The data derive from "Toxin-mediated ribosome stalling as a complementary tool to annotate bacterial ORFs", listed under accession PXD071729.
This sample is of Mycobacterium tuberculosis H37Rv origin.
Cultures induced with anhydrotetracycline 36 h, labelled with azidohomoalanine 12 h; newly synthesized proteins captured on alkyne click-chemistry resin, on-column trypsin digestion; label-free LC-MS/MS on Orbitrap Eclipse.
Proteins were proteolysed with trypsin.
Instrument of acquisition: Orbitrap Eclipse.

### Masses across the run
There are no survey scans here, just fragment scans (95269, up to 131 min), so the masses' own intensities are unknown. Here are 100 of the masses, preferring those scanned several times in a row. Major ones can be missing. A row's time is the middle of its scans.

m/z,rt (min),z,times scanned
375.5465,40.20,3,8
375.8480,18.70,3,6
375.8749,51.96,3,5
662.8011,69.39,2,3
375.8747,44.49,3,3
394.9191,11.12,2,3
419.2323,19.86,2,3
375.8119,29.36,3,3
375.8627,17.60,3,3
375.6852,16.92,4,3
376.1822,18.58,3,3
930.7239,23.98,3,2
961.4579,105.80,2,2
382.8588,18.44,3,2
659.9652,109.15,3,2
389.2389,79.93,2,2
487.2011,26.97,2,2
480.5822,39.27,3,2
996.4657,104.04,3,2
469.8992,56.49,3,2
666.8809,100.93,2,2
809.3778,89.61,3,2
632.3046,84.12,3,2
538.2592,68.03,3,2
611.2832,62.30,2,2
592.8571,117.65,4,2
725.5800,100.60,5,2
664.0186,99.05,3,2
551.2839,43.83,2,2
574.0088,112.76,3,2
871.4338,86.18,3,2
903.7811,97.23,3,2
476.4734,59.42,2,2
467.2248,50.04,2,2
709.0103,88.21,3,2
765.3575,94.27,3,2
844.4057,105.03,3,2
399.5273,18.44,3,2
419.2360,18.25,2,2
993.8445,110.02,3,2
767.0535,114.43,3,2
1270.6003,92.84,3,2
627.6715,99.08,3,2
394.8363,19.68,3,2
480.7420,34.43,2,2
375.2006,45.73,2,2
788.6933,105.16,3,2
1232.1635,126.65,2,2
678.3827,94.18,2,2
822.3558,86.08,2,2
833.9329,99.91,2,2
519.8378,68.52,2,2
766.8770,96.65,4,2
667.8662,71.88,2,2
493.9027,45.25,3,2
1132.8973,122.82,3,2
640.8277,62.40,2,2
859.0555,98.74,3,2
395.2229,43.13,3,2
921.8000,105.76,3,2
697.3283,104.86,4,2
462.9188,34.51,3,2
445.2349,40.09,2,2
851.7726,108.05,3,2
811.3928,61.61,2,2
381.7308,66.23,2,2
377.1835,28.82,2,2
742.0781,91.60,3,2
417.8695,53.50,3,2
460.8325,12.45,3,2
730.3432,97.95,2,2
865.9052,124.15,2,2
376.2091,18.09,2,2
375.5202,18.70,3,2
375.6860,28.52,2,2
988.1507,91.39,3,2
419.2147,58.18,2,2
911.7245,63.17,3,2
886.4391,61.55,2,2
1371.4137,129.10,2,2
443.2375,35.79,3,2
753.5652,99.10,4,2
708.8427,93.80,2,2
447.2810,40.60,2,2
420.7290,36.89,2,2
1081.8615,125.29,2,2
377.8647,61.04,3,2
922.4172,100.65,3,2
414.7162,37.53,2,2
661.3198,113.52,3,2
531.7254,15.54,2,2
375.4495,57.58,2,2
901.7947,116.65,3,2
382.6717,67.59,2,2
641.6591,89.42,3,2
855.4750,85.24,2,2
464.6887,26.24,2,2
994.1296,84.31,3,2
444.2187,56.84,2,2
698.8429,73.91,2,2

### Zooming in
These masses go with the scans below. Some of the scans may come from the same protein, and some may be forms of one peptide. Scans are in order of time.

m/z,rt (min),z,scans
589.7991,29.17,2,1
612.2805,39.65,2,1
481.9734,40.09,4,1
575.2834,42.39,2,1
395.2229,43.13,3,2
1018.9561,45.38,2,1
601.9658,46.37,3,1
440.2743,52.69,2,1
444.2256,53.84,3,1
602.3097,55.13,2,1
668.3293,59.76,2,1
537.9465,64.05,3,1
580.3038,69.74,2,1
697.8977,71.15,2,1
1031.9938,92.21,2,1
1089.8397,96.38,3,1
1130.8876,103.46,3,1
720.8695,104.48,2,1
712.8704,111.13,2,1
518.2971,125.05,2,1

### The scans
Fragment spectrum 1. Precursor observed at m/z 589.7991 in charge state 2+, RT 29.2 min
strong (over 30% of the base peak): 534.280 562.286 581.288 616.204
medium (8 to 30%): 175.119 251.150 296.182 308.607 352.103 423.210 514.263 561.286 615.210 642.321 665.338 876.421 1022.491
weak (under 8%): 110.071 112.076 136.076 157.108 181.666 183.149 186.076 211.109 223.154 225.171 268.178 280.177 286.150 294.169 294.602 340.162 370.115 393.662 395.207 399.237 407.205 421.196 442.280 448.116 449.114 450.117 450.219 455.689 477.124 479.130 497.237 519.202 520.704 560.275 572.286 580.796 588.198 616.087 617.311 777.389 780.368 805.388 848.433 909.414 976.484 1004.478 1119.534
Proposed sequence: RLEDQYAQR (firm, 99%)
Protein: Phage shock protein A (IM30) (Rv1638A, L7N673)
Annotated peaks: prec-NH3++ 581.288 | y_5 665.338 | b_4 514.263 | y_1 175.119 | y_8 1022.491 | b_7 876.421 | b_5 642.321 | b_4-NH3 497.237 | b_6 805.388 | b_8 1004.478 | y_1-H2O 157.108 | a_8 976.484 | Y immonium 136.076 | b_3 399.237 | y_2-NH3 286.150 | a_7 848.433 | y_6 780.368 | y_7 909.414 | prec-H2O++ 580.796 | a_6 777.389

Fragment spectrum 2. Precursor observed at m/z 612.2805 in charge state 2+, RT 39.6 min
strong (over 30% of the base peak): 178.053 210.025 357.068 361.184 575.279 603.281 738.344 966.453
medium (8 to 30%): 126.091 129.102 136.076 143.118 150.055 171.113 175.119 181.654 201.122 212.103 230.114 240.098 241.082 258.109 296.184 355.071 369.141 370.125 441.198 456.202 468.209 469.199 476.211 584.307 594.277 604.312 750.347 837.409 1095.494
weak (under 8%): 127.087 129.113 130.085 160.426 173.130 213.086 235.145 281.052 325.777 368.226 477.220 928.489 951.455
Proposed sequence: QEEVYVDGER (firm, 99%)
Protein: Uncharacterized protein (Rv0123, O07173)
Annotated peaks: y_6 738.344 | prec-H2O++ 603.281 | y_3 361.184 | y_8 966.453 | y_5 575.279 | y_1 175.119 | y_7 837.409 | b_3-NH3 370.125 | b_2-NH3 241.082 | y_4 476.211 | b_2-H2O 240.098 | b_3-H2O 369.141 | Y immonium 136.076 | b_4-H2O 468.209 | b_4-NH3 469.199 | y_9 1095.494 | b_2 258.109 | a_2 230.114 | R immonium 129.113

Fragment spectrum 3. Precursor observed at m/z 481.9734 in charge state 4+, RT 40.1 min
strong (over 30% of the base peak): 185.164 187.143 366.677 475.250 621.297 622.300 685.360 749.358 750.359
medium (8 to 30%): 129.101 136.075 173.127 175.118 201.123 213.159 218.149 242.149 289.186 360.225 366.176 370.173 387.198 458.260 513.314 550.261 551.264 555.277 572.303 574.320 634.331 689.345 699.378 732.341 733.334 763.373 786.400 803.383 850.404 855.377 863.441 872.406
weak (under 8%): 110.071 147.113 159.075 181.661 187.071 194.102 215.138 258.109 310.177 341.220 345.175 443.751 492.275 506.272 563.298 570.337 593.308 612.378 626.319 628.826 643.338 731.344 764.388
Proposed sequence: SNGC(cam)SYADSPHHVPIQR (good, 90%)
Protein: Conserved protein (Rv2315c, P71897)
Annotated peaks: y_1 175.118 | Y immonium 136.075 | y_4 513.314 | y_7++ 443.751 | y_5 612.378 | y_8++ 492.275 | y_10++ 593.308 | y_11++ 628.826 | H immonium 110.071
Probable co-eluting peptide: KTDLNANDVDAAAK (3+, m/z 482.58): y_1 147.113 | y_2 218.149 | y_3 289.186 | b_3 345.175 | y_4 360.225 | b_4 458.260 | y_5 475.250 | b_5 572.303 | y_6 574.320 | b_6 643.338 | y_7 689.345 | y_8 803.383 | b_8 872.406

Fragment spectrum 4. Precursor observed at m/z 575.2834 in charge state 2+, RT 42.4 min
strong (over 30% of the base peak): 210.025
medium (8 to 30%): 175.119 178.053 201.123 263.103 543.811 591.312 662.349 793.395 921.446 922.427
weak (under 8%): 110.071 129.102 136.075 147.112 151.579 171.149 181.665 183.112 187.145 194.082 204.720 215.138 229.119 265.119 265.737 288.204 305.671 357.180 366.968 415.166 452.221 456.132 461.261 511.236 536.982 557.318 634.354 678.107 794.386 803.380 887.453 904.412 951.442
Proposed sequence: VEQMASESLR (firm, 99%)
Protein: Uncharacterized protein (Rv0123, O07173)
Annotated peaks: y_8 921.446 | y_7 793.395 | y_6 662.349 | y_1 175.119 | y_5 591.312 | a_2 201.123 | y_8-H2O++ 452.221 | y_2 288.204 | b_2 229.119 | b_3 357.180 | y_8-NH3 904.412

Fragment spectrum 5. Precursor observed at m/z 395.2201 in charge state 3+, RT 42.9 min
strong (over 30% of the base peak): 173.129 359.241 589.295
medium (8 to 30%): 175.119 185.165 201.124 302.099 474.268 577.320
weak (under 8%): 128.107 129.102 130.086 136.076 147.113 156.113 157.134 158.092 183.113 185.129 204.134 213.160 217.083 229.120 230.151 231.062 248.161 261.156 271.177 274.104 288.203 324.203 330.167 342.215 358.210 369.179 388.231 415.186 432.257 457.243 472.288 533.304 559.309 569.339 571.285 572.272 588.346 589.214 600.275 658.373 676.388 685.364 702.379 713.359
Proposed sequence: EREANLIPGGK (good, 90%)
Protein: Uncharacterized protein (Rv0123, O07173)
Annotated peaks: y_4 358.210 | b_5 600.275 | a_6 685.364 | y_1-H2O 129.102 | y_1 147.113 | y_3 261.156 | b_6 713.359 | y_1-NH3 130.086 | y_2 204.134
Probable co-eluting peptide: SLDDAIR (2+, m/z 395.21): y_1 175.119 | b_2 201.124 | y_2 288.203 | y_3 359.241 | y_4 474.268 | y_5 589.295 | y_6 702.379

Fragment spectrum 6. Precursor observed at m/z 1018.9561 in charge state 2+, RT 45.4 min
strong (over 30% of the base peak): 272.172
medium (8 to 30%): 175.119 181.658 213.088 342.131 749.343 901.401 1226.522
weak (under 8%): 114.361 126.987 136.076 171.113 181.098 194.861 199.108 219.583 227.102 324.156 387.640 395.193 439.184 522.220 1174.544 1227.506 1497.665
Proposed sequence: PDEPTPPEATTPNSESDPR (good, 90%)
Protein: Phage shock protein A (IM30) (Rv1638A, L7N673)
Annotated peaks: y_2 272.172 | b_3 342.131 | y_14++ 749.343 | y_8 901.401 | b_2 213.088 | y_1 175.119 | y_14 1497.665 | internal PT 199.108 | internal PPEA 395.193 | y_11 1174.544 | b_4 439.184 | b_5-H2O 522.220 | internal PPE 324.156 | internal PT-H2O 181.098 | internal EP 227.102 | internal PT-CO 171.113

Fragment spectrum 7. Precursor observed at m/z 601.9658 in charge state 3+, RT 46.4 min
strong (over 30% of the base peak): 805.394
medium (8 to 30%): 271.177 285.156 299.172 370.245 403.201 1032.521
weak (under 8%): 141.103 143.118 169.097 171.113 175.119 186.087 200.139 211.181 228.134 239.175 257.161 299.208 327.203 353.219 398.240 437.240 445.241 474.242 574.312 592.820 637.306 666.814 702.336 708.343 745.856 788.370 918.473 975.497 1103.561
Proposed sequence: AIQSAGETGDFRPNPSR at M+1 (good, 90%)
Protein: PD-(D/E)XK endonuclease-like domain-containing protein (Rv2119, O33254)
Annotated peaks: y_14++ 745.856 | y_7++ 437.240 | y_1 175.119 | y_13++ 702.336 | y_12++ 666.814

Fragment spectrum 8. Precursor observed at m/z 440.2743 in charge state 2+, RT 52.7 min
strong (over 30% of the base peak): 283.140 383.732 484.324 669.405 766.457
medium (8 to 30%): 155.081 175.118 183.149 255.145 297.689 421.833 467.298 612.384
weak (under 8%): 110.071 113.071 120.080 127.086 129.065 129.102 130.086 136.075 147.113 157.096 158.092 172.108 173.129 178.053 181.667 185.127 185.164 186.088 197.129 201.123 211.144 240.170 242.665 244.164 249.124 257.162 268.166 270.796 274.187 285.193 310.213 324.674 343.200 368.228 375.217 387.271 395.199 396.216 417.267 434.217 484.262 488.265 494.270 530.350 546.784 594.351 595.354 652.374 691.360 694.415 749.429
Proposed sequence: LPGQPLVR (firm, 99%)
Protein: Conserved protein (Rv2054, O86353)
Annotated peaks: y_4 484.324 | y_6 669.405 | y_7++ 383.732 | y_7 766.457 | internal PGQ 283.140 | y_1 175.118 | y_5 612.384 | a_2 183.149 | y_4-NH3 467.298 | internal PG 155.081 | y_6-NH3 652.374 | b_2 211.144 | y_2 274.187 | a_3 240.170 | y_7-NH3++ 375.217 | internal PG-CO 127.086 | y_5-NH3 595.354 | b_3 268.166 | internal PLV 310.213 | y_1-NH3 158.092 | y_7-NH3 749.429 | y_2-NH3 257.162 | internal GQ 186.088 | y_4++ 242.665 | y_3 387.271

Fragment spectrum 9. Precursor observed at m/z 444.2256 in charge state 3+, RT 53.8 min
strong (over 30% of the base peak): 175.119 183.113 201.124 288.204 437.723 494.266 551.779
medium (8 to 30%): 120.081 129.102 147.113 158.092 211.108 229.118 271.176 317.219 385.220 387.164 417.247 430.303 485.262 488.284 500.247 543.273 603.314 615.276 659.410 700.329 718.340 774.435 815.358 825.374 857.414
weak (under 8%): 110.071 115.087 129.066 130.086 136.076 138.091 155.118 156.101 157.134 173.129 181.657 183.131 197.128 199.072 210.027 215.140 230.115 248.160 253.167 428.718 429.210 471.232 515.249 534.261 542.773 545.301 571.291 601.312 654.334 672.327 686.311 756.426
Proposed sequence: EVDIRDDAELR (firm, 99%)
Protein: Uncharacterized NAD-dependent oxidoreductase Rv0687 (Rv0687, P9WGS7)
Annotated peaks: y_8++ 494.266 | y_2 288.204 | y_9++ 551.779 | a_2 201.124 | y_1 175.119 | y_7++ 437.723 | y_4 488.284 | internal DIRD 500.247 | y_6-H2O 700.329 | y_3 417.247 | y_6 718.340 | b_7-H2O 825.374 | y_8-H2O++ 485.262 | b_2 229.118 | y_1-NH3 158.092 | internal RDD 387.164 | y_2-NH3 271.176 | y_7-NH3 857.414 | y_5 603.314 | b_2-H2O 211.108 | internal DIR 385.220 | y_7-NH3++ 429.210 | y_10++ 601.312 | y_9-H2O++ 542.773 | y_7-H2O++ 428.718
Probable co-eluting peptide: IDTQIGIK (2+, m/z 444.26): y_1 147.113 | y_3 317.219 | y_4 430.303 | y_6 659.410 | y_7 774.435

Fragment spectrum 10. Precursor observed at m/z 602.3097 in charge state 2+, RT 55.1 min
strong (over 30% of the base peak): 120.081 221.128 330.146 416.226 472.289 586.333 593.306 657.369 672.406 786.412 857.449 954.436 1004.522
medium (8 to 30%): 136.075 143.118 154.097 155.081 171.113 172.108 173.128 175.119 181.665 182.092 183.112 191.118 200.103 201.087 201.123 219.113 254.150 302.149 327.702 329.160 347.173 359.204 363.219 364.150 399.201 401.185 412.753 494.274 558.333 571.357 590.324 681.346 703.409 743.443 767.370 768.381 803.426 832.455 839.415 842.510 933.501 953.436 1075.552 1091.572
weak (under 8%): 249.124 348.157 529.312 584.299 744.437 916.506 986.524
Proposed sequence: QAFAEAGIGPSR (firm, 99%)
Protein: Probable O-methyltransferase Rv1220c (Rv1220c, P9WJZ7)
Annotated peaks: y_10 1004.522 | y_7 657.369 | y_9 857.449 | y_8 786.412 | F immonium 120.081 | prec-H2O++ 593.306 | y_6 586.333 | y_4 416.226 | b_3-NH3 330.146 | b_2-H2O 182.092 | internal GP 155.081 | y_1 175.119 | a_2 172.108 | b_2 200.103 | b_3 347.173 | b_4-NH3 401.185 | b_3-H2O 329.160 | internal GI-CO 143.118 | y_11 1075.552 | y_4-NH3 399.201 | internal AE 201.087 | y_3 359.204 | internal GI 171.113 | internal AF-CO 191.118 | internal AF 219.113 | internal FAE 348.157 | y_5 529.312
Probable co-eluting peptide: ISATEINTTVR (2+, m/z 602.83): b_2 201.123 | y_5 590.324 | y_6 703.409 | y_7 832.455 | y_8 933.501 | y_10 1091.572

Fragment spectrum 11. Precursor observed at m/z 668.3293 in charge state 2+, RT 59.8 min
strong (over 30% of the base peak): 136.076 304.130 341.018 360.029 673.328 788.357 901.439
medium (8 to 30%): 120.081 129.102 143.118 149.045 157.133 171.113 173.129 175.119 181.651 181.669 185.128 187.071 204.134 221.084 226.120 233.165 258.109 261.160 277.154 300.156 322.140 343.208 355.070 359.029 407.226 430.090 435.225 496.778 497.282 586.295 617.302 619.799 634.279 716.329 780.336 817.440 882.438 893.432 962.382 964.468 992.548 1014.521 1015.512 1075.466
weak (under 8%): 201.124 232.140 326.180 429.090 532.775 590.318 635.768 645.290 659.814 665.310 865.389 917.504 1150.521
Proposed sequence: ASYLLDSGGEPAR (firm, 99%)
Protein: AbiEi antitoxin C-terminal domain-containing protein (Rv2827c, P71625)
Annotated peaks: y_8 788.357 | y_9 901.439 | y_7 673.328 | Y immonium 136.076 | b_3-H2O 304.130 | y_10 1014.521 | y_6 586.295 | y_3 343.208 | b_3 322.140 | b_4 435.225 | y_1 175.119 | y_3-NH3 326.180 | prec-NH3++ 659.814

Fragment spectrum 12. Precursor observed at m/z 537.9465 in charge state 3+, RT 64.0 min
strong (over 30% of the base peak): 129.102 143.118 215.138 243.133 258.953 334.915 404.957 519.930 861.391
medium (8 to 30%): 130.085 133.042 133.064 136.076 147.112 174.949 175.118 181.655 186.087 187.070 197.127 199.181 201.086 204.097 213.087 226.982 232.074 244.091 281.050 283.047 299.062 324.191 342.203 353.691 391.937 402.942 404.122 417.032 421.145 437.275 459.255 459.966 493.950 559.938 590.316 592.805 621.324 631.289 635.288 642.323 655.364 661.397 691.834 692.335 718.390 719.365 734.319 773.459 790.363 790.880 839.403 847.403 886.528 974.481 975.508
Proposed sequence: GLAEGPLIAGGHSYGGR (good, 90%)
Protein: KANL3/Tex30 alpha/beta hydrolase-like domain-containing protein (Rv0421c, P96267)
Annotated peaks: a_2 143.118 | y_9 861.391 | y_8 790.363 | y_1 175.118 | y_12++ 592.805 | y_13++ 621.324 | y_10 974.481 | Y immonium 136.076 | b_16++ 719.365

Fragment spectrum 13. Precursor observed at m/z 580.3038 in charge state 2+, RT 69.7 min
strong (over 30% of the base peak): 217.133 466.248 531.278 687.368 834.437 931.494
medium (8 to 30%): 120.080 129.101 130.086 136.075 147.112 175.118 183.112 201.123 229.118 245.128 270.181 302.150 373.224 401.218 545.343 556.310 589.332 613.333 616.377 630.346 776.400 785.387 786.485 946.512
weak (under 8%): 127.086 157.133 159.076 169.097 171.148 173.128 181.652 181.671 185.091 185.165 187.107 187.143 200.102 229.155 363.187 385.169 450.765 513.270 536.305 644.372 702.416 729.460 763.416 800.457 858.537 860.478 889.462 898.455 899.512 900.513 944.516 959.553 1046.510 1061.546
Proposed sequence: IDPFGVPASEK (firm, 99%)
Protein: Conserved protein (Rv2315c, P71897)
Annotated peaks: y_5 531.278 | y_9++ 466.248 | y_7 687.368 | y_8 834.437 | internal PF-CO 217.133 | y_9 931.494 | internal PF 245.128 | a_2 201.123 | internal PFG 302.150 | y_1-H2O 129.101 | F immonium 120.080 | b_2 229.118 | y_6 630.346 | internal PFGV 401.218 | y_1 147.112 | y_1-NH3 130.086 | y_3 363.187 | internal AS 159.076 | y_5-H2O 513.270 | internal PA 169.097 | y_10 1046.510
Probable co-eluting peptide: VDC(cam)GLAGTVLR (2+, m/z 580.81): y_1 175.118 | y_5 545.343 | y_6 616.377 | y_7 729.460 | y_8 786.485 | y_9 946.512 | y_10 1061.546

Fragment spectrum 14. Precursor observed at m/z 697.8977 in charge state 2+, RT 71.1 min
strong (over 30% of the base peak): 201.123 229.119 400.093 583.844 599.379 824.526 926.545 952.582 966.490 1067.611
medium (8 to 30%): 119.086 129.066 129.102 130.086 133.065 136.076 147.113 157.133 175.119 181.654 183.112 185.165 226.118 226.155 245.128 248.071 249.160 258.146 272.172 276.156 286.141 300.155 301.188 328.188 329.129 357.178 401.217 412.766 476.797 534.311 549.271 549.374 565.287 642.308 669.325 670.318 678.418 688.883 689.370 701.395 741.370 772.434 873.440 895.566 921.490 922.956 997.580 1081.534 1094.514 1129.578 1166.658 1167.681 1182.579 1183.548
Proposed sequence: DLVDGAPKPLLEK (firm, 99%)
Protein: Large ribosomal subunit protein bL12 (rplL, P9WHE3)
Annotated peaks: a_2 201.123 | y_7 824.526 | y_10 1067.611 | b_2 229.119 | y_5 599.379 | y_9 952.582 | y_11++ 583.844 | y_10++ 534.311 | internal PKPLLE 678.418 | y_9++ 476.797 | b_3 328.188 | y_1-H2O 129.102 | internal PK 226.155 | internal PKPLL 549.374 | y_7++ 412.766 | y_1 147.113 | y_8 895.566 | y_2-H2O 258.146 | y_2 276.156 | y_1-NH3 130.086 | internal GAP 226.118 | internal GA 129.066

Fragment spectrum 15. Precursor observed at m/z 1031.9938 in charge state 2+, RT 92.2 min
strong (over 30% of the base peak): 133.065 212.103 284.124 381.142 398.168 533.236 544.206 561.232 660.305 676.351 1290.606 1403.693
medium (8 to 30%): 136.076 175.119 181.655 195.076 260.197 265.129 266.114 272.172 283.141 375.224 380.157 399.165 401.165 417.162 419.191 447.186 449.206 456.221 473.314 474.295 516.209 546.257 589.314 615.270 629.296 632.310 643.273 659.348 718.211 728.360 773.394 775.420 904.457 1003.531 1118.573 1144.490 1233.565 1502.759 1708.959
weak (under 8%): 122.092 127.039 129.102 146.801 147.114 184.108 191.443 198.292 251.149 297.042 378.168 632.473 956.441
Proposed sequence: NPADYVIGDDVEVSDVDLK (firm, 99%)
Protein: Uncharacterized protein (Rv0123, O07173)
Annotated peaks: y_12 1290.606 | b_4 398.168 | y_13 1403.693 | internal PAD 284.124 | b_6 660.305 | b_5 561.232 | y_6 676.351 | b_2 212.103 | b_5-NH3 544.206 | b_4-NH3 381.142 | a_5 533.236 | y_7 775.420 | internal PADY 447.186 | y_2 260.197 | y_4 474.295 | b_3-NH3 266.114 | b_3 283.141 | y_8 904.457 | y_10 1118.573 | b_6-NH3 643.273 | internal PADYV 546.257 | y_9 1003.531 | y_3 375.224 | b_3-H2O 265.129 | y_5 589.314 | y_14 1502.759 | internal ADYV 449.206 | b_2-NH3 195.076 | b_4-H2O 380.157 | internal IGDD 401.165 | Y immonium 136.076 | internal SDVD 417.162 | internal DYV 378.168 | y_1 147.114 | a_2 184.108 | y_1-H2O 129.102

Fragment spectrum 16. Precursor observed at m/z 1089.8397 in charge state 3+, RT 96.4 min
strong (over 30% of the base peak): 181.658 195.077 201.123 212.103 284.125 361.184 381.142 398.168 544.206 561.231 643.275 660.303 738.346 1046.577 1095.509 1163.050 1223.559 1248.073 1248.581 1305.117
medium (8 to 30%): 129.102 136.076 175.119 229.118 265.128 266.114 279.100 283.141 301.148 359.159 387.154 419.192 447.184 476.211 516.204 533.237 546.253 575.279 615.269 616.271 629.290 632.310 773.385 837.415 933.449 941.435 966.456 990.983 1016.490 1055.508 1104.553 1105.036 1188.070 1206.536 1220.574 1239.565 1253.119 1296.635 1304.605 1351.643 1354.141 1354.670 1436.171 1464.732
Compared with scan 15, this peptide measures about 1204.52 Da heavier. Shared peaks include scan 15's b_2, b_3, b_4, b_5 and b_6. Moved by the same mass: scan 15's y_1 to 1351.643 (y_11 here), y_2 to 1464.732 (y_12 here).
Proposed sequence: NPADYVIGDDVEVSDVDLKQEEVYVDGER (firm, 99%)
Protein: Uncharacterized protein (Rv0123, O07173)
Annotated peaks: y_3 361.184 | y_22++ M+1 1248.581 | b_4 398.168 | y_23++ M+1 1305.117 | y_10 1223.559 | b_5 561.231 | b_6 660.303 | b_5-NH3 544.206 | b_2 212.103 | y_6 738.346 | internal PAD 284.125 | y_22++ 1248.073 | b_4-NH3 381.142 | internal VE-CO 201.123 | b_6-NH3 643.275 | y_9 1095.509 | b_2-NH3 195.077 | y_11 1351.643 | y_1 175.119 | y_4 476.211 | y_8 966.456 | y_7 837.415 | internal PADYV 546.253 | a_5 533.237 | y_23++ 1304.605 | b_3 283.141 | y_12 1464.732 | b_3-NH3 266.114 | y_10-NH3 1206.536 | b_3-H2O 265.128 | a_6 632.310 | y_5 575.279 | y_22-NH3++ 1239.565 | y_19++ 1104.553 | b_7 773.385 | Y immonium 136.076 | internal QEE 387.154 | internal DY 279.100 | internal VE 229.118 | y_24++ 1354.141

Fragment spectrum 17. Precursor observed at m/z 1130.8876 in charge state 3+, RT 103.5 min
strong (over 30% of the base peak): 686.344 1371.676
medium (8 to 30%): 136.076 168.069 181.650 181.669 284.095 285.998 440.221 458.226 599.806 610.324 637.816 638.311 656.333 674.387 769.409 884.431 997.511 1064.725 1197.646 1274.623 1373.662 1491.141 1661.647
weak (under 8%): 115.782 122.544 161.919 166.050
Proposed sequence: EGADIVALDIC(cam)APVSGSVTYPPATSEDLGETVR at M+1 (tentative, 60%); else another sequence or form (tentative, 40%)
Protein: Uncharacterized NAD-dependent oxidoreductase Rv0687 (Rv0687, P9WGS7), if the peptide is right
Annotated peaks: y_13++ 686.344 | y_13 1371.676 | y_12 1274.623 | y_6 674.387 | b_9 884.431 | b_7-H2O 638.311 | b_8 769.409 | Y immonium 136.076 | b_7 656.333 | y_12++ 637.816 | b_10 997.511

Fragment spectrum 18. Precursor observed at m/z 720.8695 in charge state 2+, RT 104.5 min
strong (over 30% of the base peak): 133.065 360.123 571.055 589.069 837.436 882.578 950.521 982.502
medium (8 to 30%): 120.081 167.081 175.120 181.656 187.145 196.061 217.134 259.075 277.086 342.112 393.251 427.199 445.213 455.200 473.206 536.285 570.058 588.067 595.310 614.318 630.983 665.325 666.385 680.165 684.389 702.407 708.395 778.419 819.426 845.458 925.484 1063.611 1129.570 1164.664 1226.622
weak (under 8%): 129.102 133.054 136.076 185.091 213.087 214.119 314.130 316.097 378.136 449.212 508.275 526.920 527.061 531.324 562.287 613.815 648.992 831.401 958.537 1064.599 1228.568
Proposed sequence: EM(ox)TLLELSDFVK (firm, 99%)
Protein: Large ribosomal subunit protein bL12 (rplL, P9WHE3)
Annotated peaks: y_8 950.521 | b_3-H2O 360.123 | y_7 837.436 | b_2-H2O 259.075 | y_10 1164.664 | y_5 595.310 | y_6 708.395 | y_9 1063.611 | F immonium 120.081 | b_4-H2O 473.206 | y_3 393.251 | y_7-H2O 819.426 | b_2 277.086 | b_3 378.136 | y_4 508.275 | b_2-CH4SO 213.087 | y_1-H2O 129.102

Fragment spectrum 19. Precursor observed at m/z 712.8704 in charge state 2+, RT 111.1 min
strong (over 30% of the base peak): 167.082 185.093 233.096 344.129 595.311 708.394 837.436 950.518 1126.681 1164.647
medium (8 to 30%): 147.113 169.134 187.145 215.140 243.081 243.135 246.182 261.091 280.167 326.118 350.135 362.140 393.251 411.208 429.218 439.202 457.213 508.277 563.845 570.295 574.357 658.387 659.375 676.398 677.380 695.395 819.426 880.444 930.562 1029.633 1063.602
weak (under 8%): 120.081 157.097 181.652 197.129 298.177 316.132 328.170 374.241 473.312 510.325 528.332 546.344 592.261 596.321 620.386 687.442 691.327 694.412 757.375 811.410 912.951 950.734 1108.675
Relative to scan 18, this peptide measures about 16.00 Da lighter. The peaks in common include that scan's y_3, y_4, y_5, y_6, y_7, y_8, y_9 and y_10. Shifted by that mass: that scan's b_2 to 261.091, b_3 to 362.140.
Proposed sequence: EMTLLELSDFVK (firm, 99%)
Protein: Large ribosomal subunit protein bL12 (rplL, P9WHE3)
Annotated peaks: y_8 950.518 | y_7 837.436 | b_3-H2O 344.129 | y_6 708.394 | y_10 1164.647 | a_2 233.096 | y_5 595.311 | y_9 1063.602 | b_4-H2O 457.213 | internal TL-CO 187.145 | b_3 362.140 | b_2 261.091 | y_7-H2O 819.426 | y_3 393.251 | internal TL 215.140 | y_4 508.277 | b_2-H2O 243.081 | internal LE 243.135 | y_1 147.113 | internal SDF 350.135 | b_5-H2O 570.295 | y_2 246.182 | internal TL-H2O 197.129 | F immonium 120.081

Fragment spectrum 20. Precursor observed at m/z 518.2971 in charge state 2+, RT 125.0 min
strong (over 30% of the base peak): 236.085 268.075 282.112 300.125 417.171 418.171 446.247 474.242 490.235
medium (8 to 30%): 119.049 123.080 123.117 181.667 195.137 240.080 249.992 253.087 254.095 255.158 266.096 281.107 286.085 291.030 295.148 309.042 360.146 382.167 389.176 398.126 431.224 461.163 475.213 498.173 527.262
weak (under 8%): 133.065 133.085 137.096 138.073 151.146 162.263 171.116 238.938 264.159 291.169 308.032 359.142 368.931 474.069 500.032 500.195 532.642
Proposed sequence: no peptide assigned

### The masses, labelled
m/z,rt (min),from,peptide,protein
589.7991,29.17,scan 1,RLEDQYAQR,Phage shock protein A (IM30) (L7N673)
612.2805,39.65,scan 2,QEEVYVDGER,Uncharacterized protein (O07173)
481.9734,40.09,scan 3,SNGC(cam)SYADSPHHVPIQR,Conserved protein (P71897)
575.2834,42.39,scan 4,VEQMASESLR,Uncharacterized protein (O07173)
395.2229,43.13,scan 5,EREANLIPGGK,Uncharacterized protein (O07173)
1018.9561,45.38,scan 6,PDEPTPPEATTPNSESDPR,Phage shock protein A (IM30) (L7N673)
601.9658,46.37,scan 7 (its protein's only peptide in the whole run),AIQSAGETGDFRPNPSR at M+1,PD-(D/E)XK endonuclease-like domain-containing protein (O33254) (rests on one peptide)
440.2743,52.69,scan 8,LPGQPLVR,Conserved protein (O86353)
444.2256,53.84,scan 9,EVDIRDDAELR,Rv0687
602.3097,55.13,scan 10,QAFAEAGIGPSR,Rv1220c
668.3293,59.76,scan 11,ASYLLDSGGEPAR,AbiEi antitoxin C-terminal domain-containing protein (P71625)
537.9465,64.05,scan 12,GLAEGPLIAGGHSYGGR,KANL3/Tex30 alpha/beta hydrolase-like domain-containing protein (P96267)
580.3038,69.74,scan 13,IDPFGVPASEK,Conserved protein (P71897)
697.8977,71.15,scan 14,DLVDGAPKPLLEK,rplL
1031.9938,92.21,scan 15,NPADYVIGDDVEVSDVDLK,Uncharacterized protein (O07173)
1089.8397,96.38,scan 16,NPADYVIGDDVEVSDVDLKQEEVYVDGER,Uncharacterized protein (O07173)
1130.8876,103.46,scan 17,EGADIVALDIC(cam)APVSGSVTYPPATSEDLGETVR at M+1 (uncertain),"Rv0687, if the peptide is right"
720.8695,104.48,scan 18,EM(ox)TLLELSDFVK,rplL
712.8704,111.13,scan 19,EMTLLELSDFVK,rplL
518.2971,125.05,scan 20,unknown,-

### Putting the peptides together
- Scans 1 and 6: 2 peptides of Phage shock protein A (IM30) (Rv1638A, L7N673). These scans cover residues 2-20 and 58-66 of its 85 residues.
- Scans 2, 4, 5, 15 and 16: 5 peptides of Uncharacterized protein (Rv0123, O07173). These scans cover residues 7-35, 41-50 and 54-64 of its 122 residues.
- Scans 3 and 13: 2 peptides of Conserved protein (Rv2315c, P71897). These scans cover residues 129-139 and 360-376 of its 505 residues.
- Scans 14, 18 and 19: 2 peptides of Large ribosomal subunit protein bL12 (rplL, P9WHE3). These scans cover residues 15-26 and 95-107 of its 130 residues.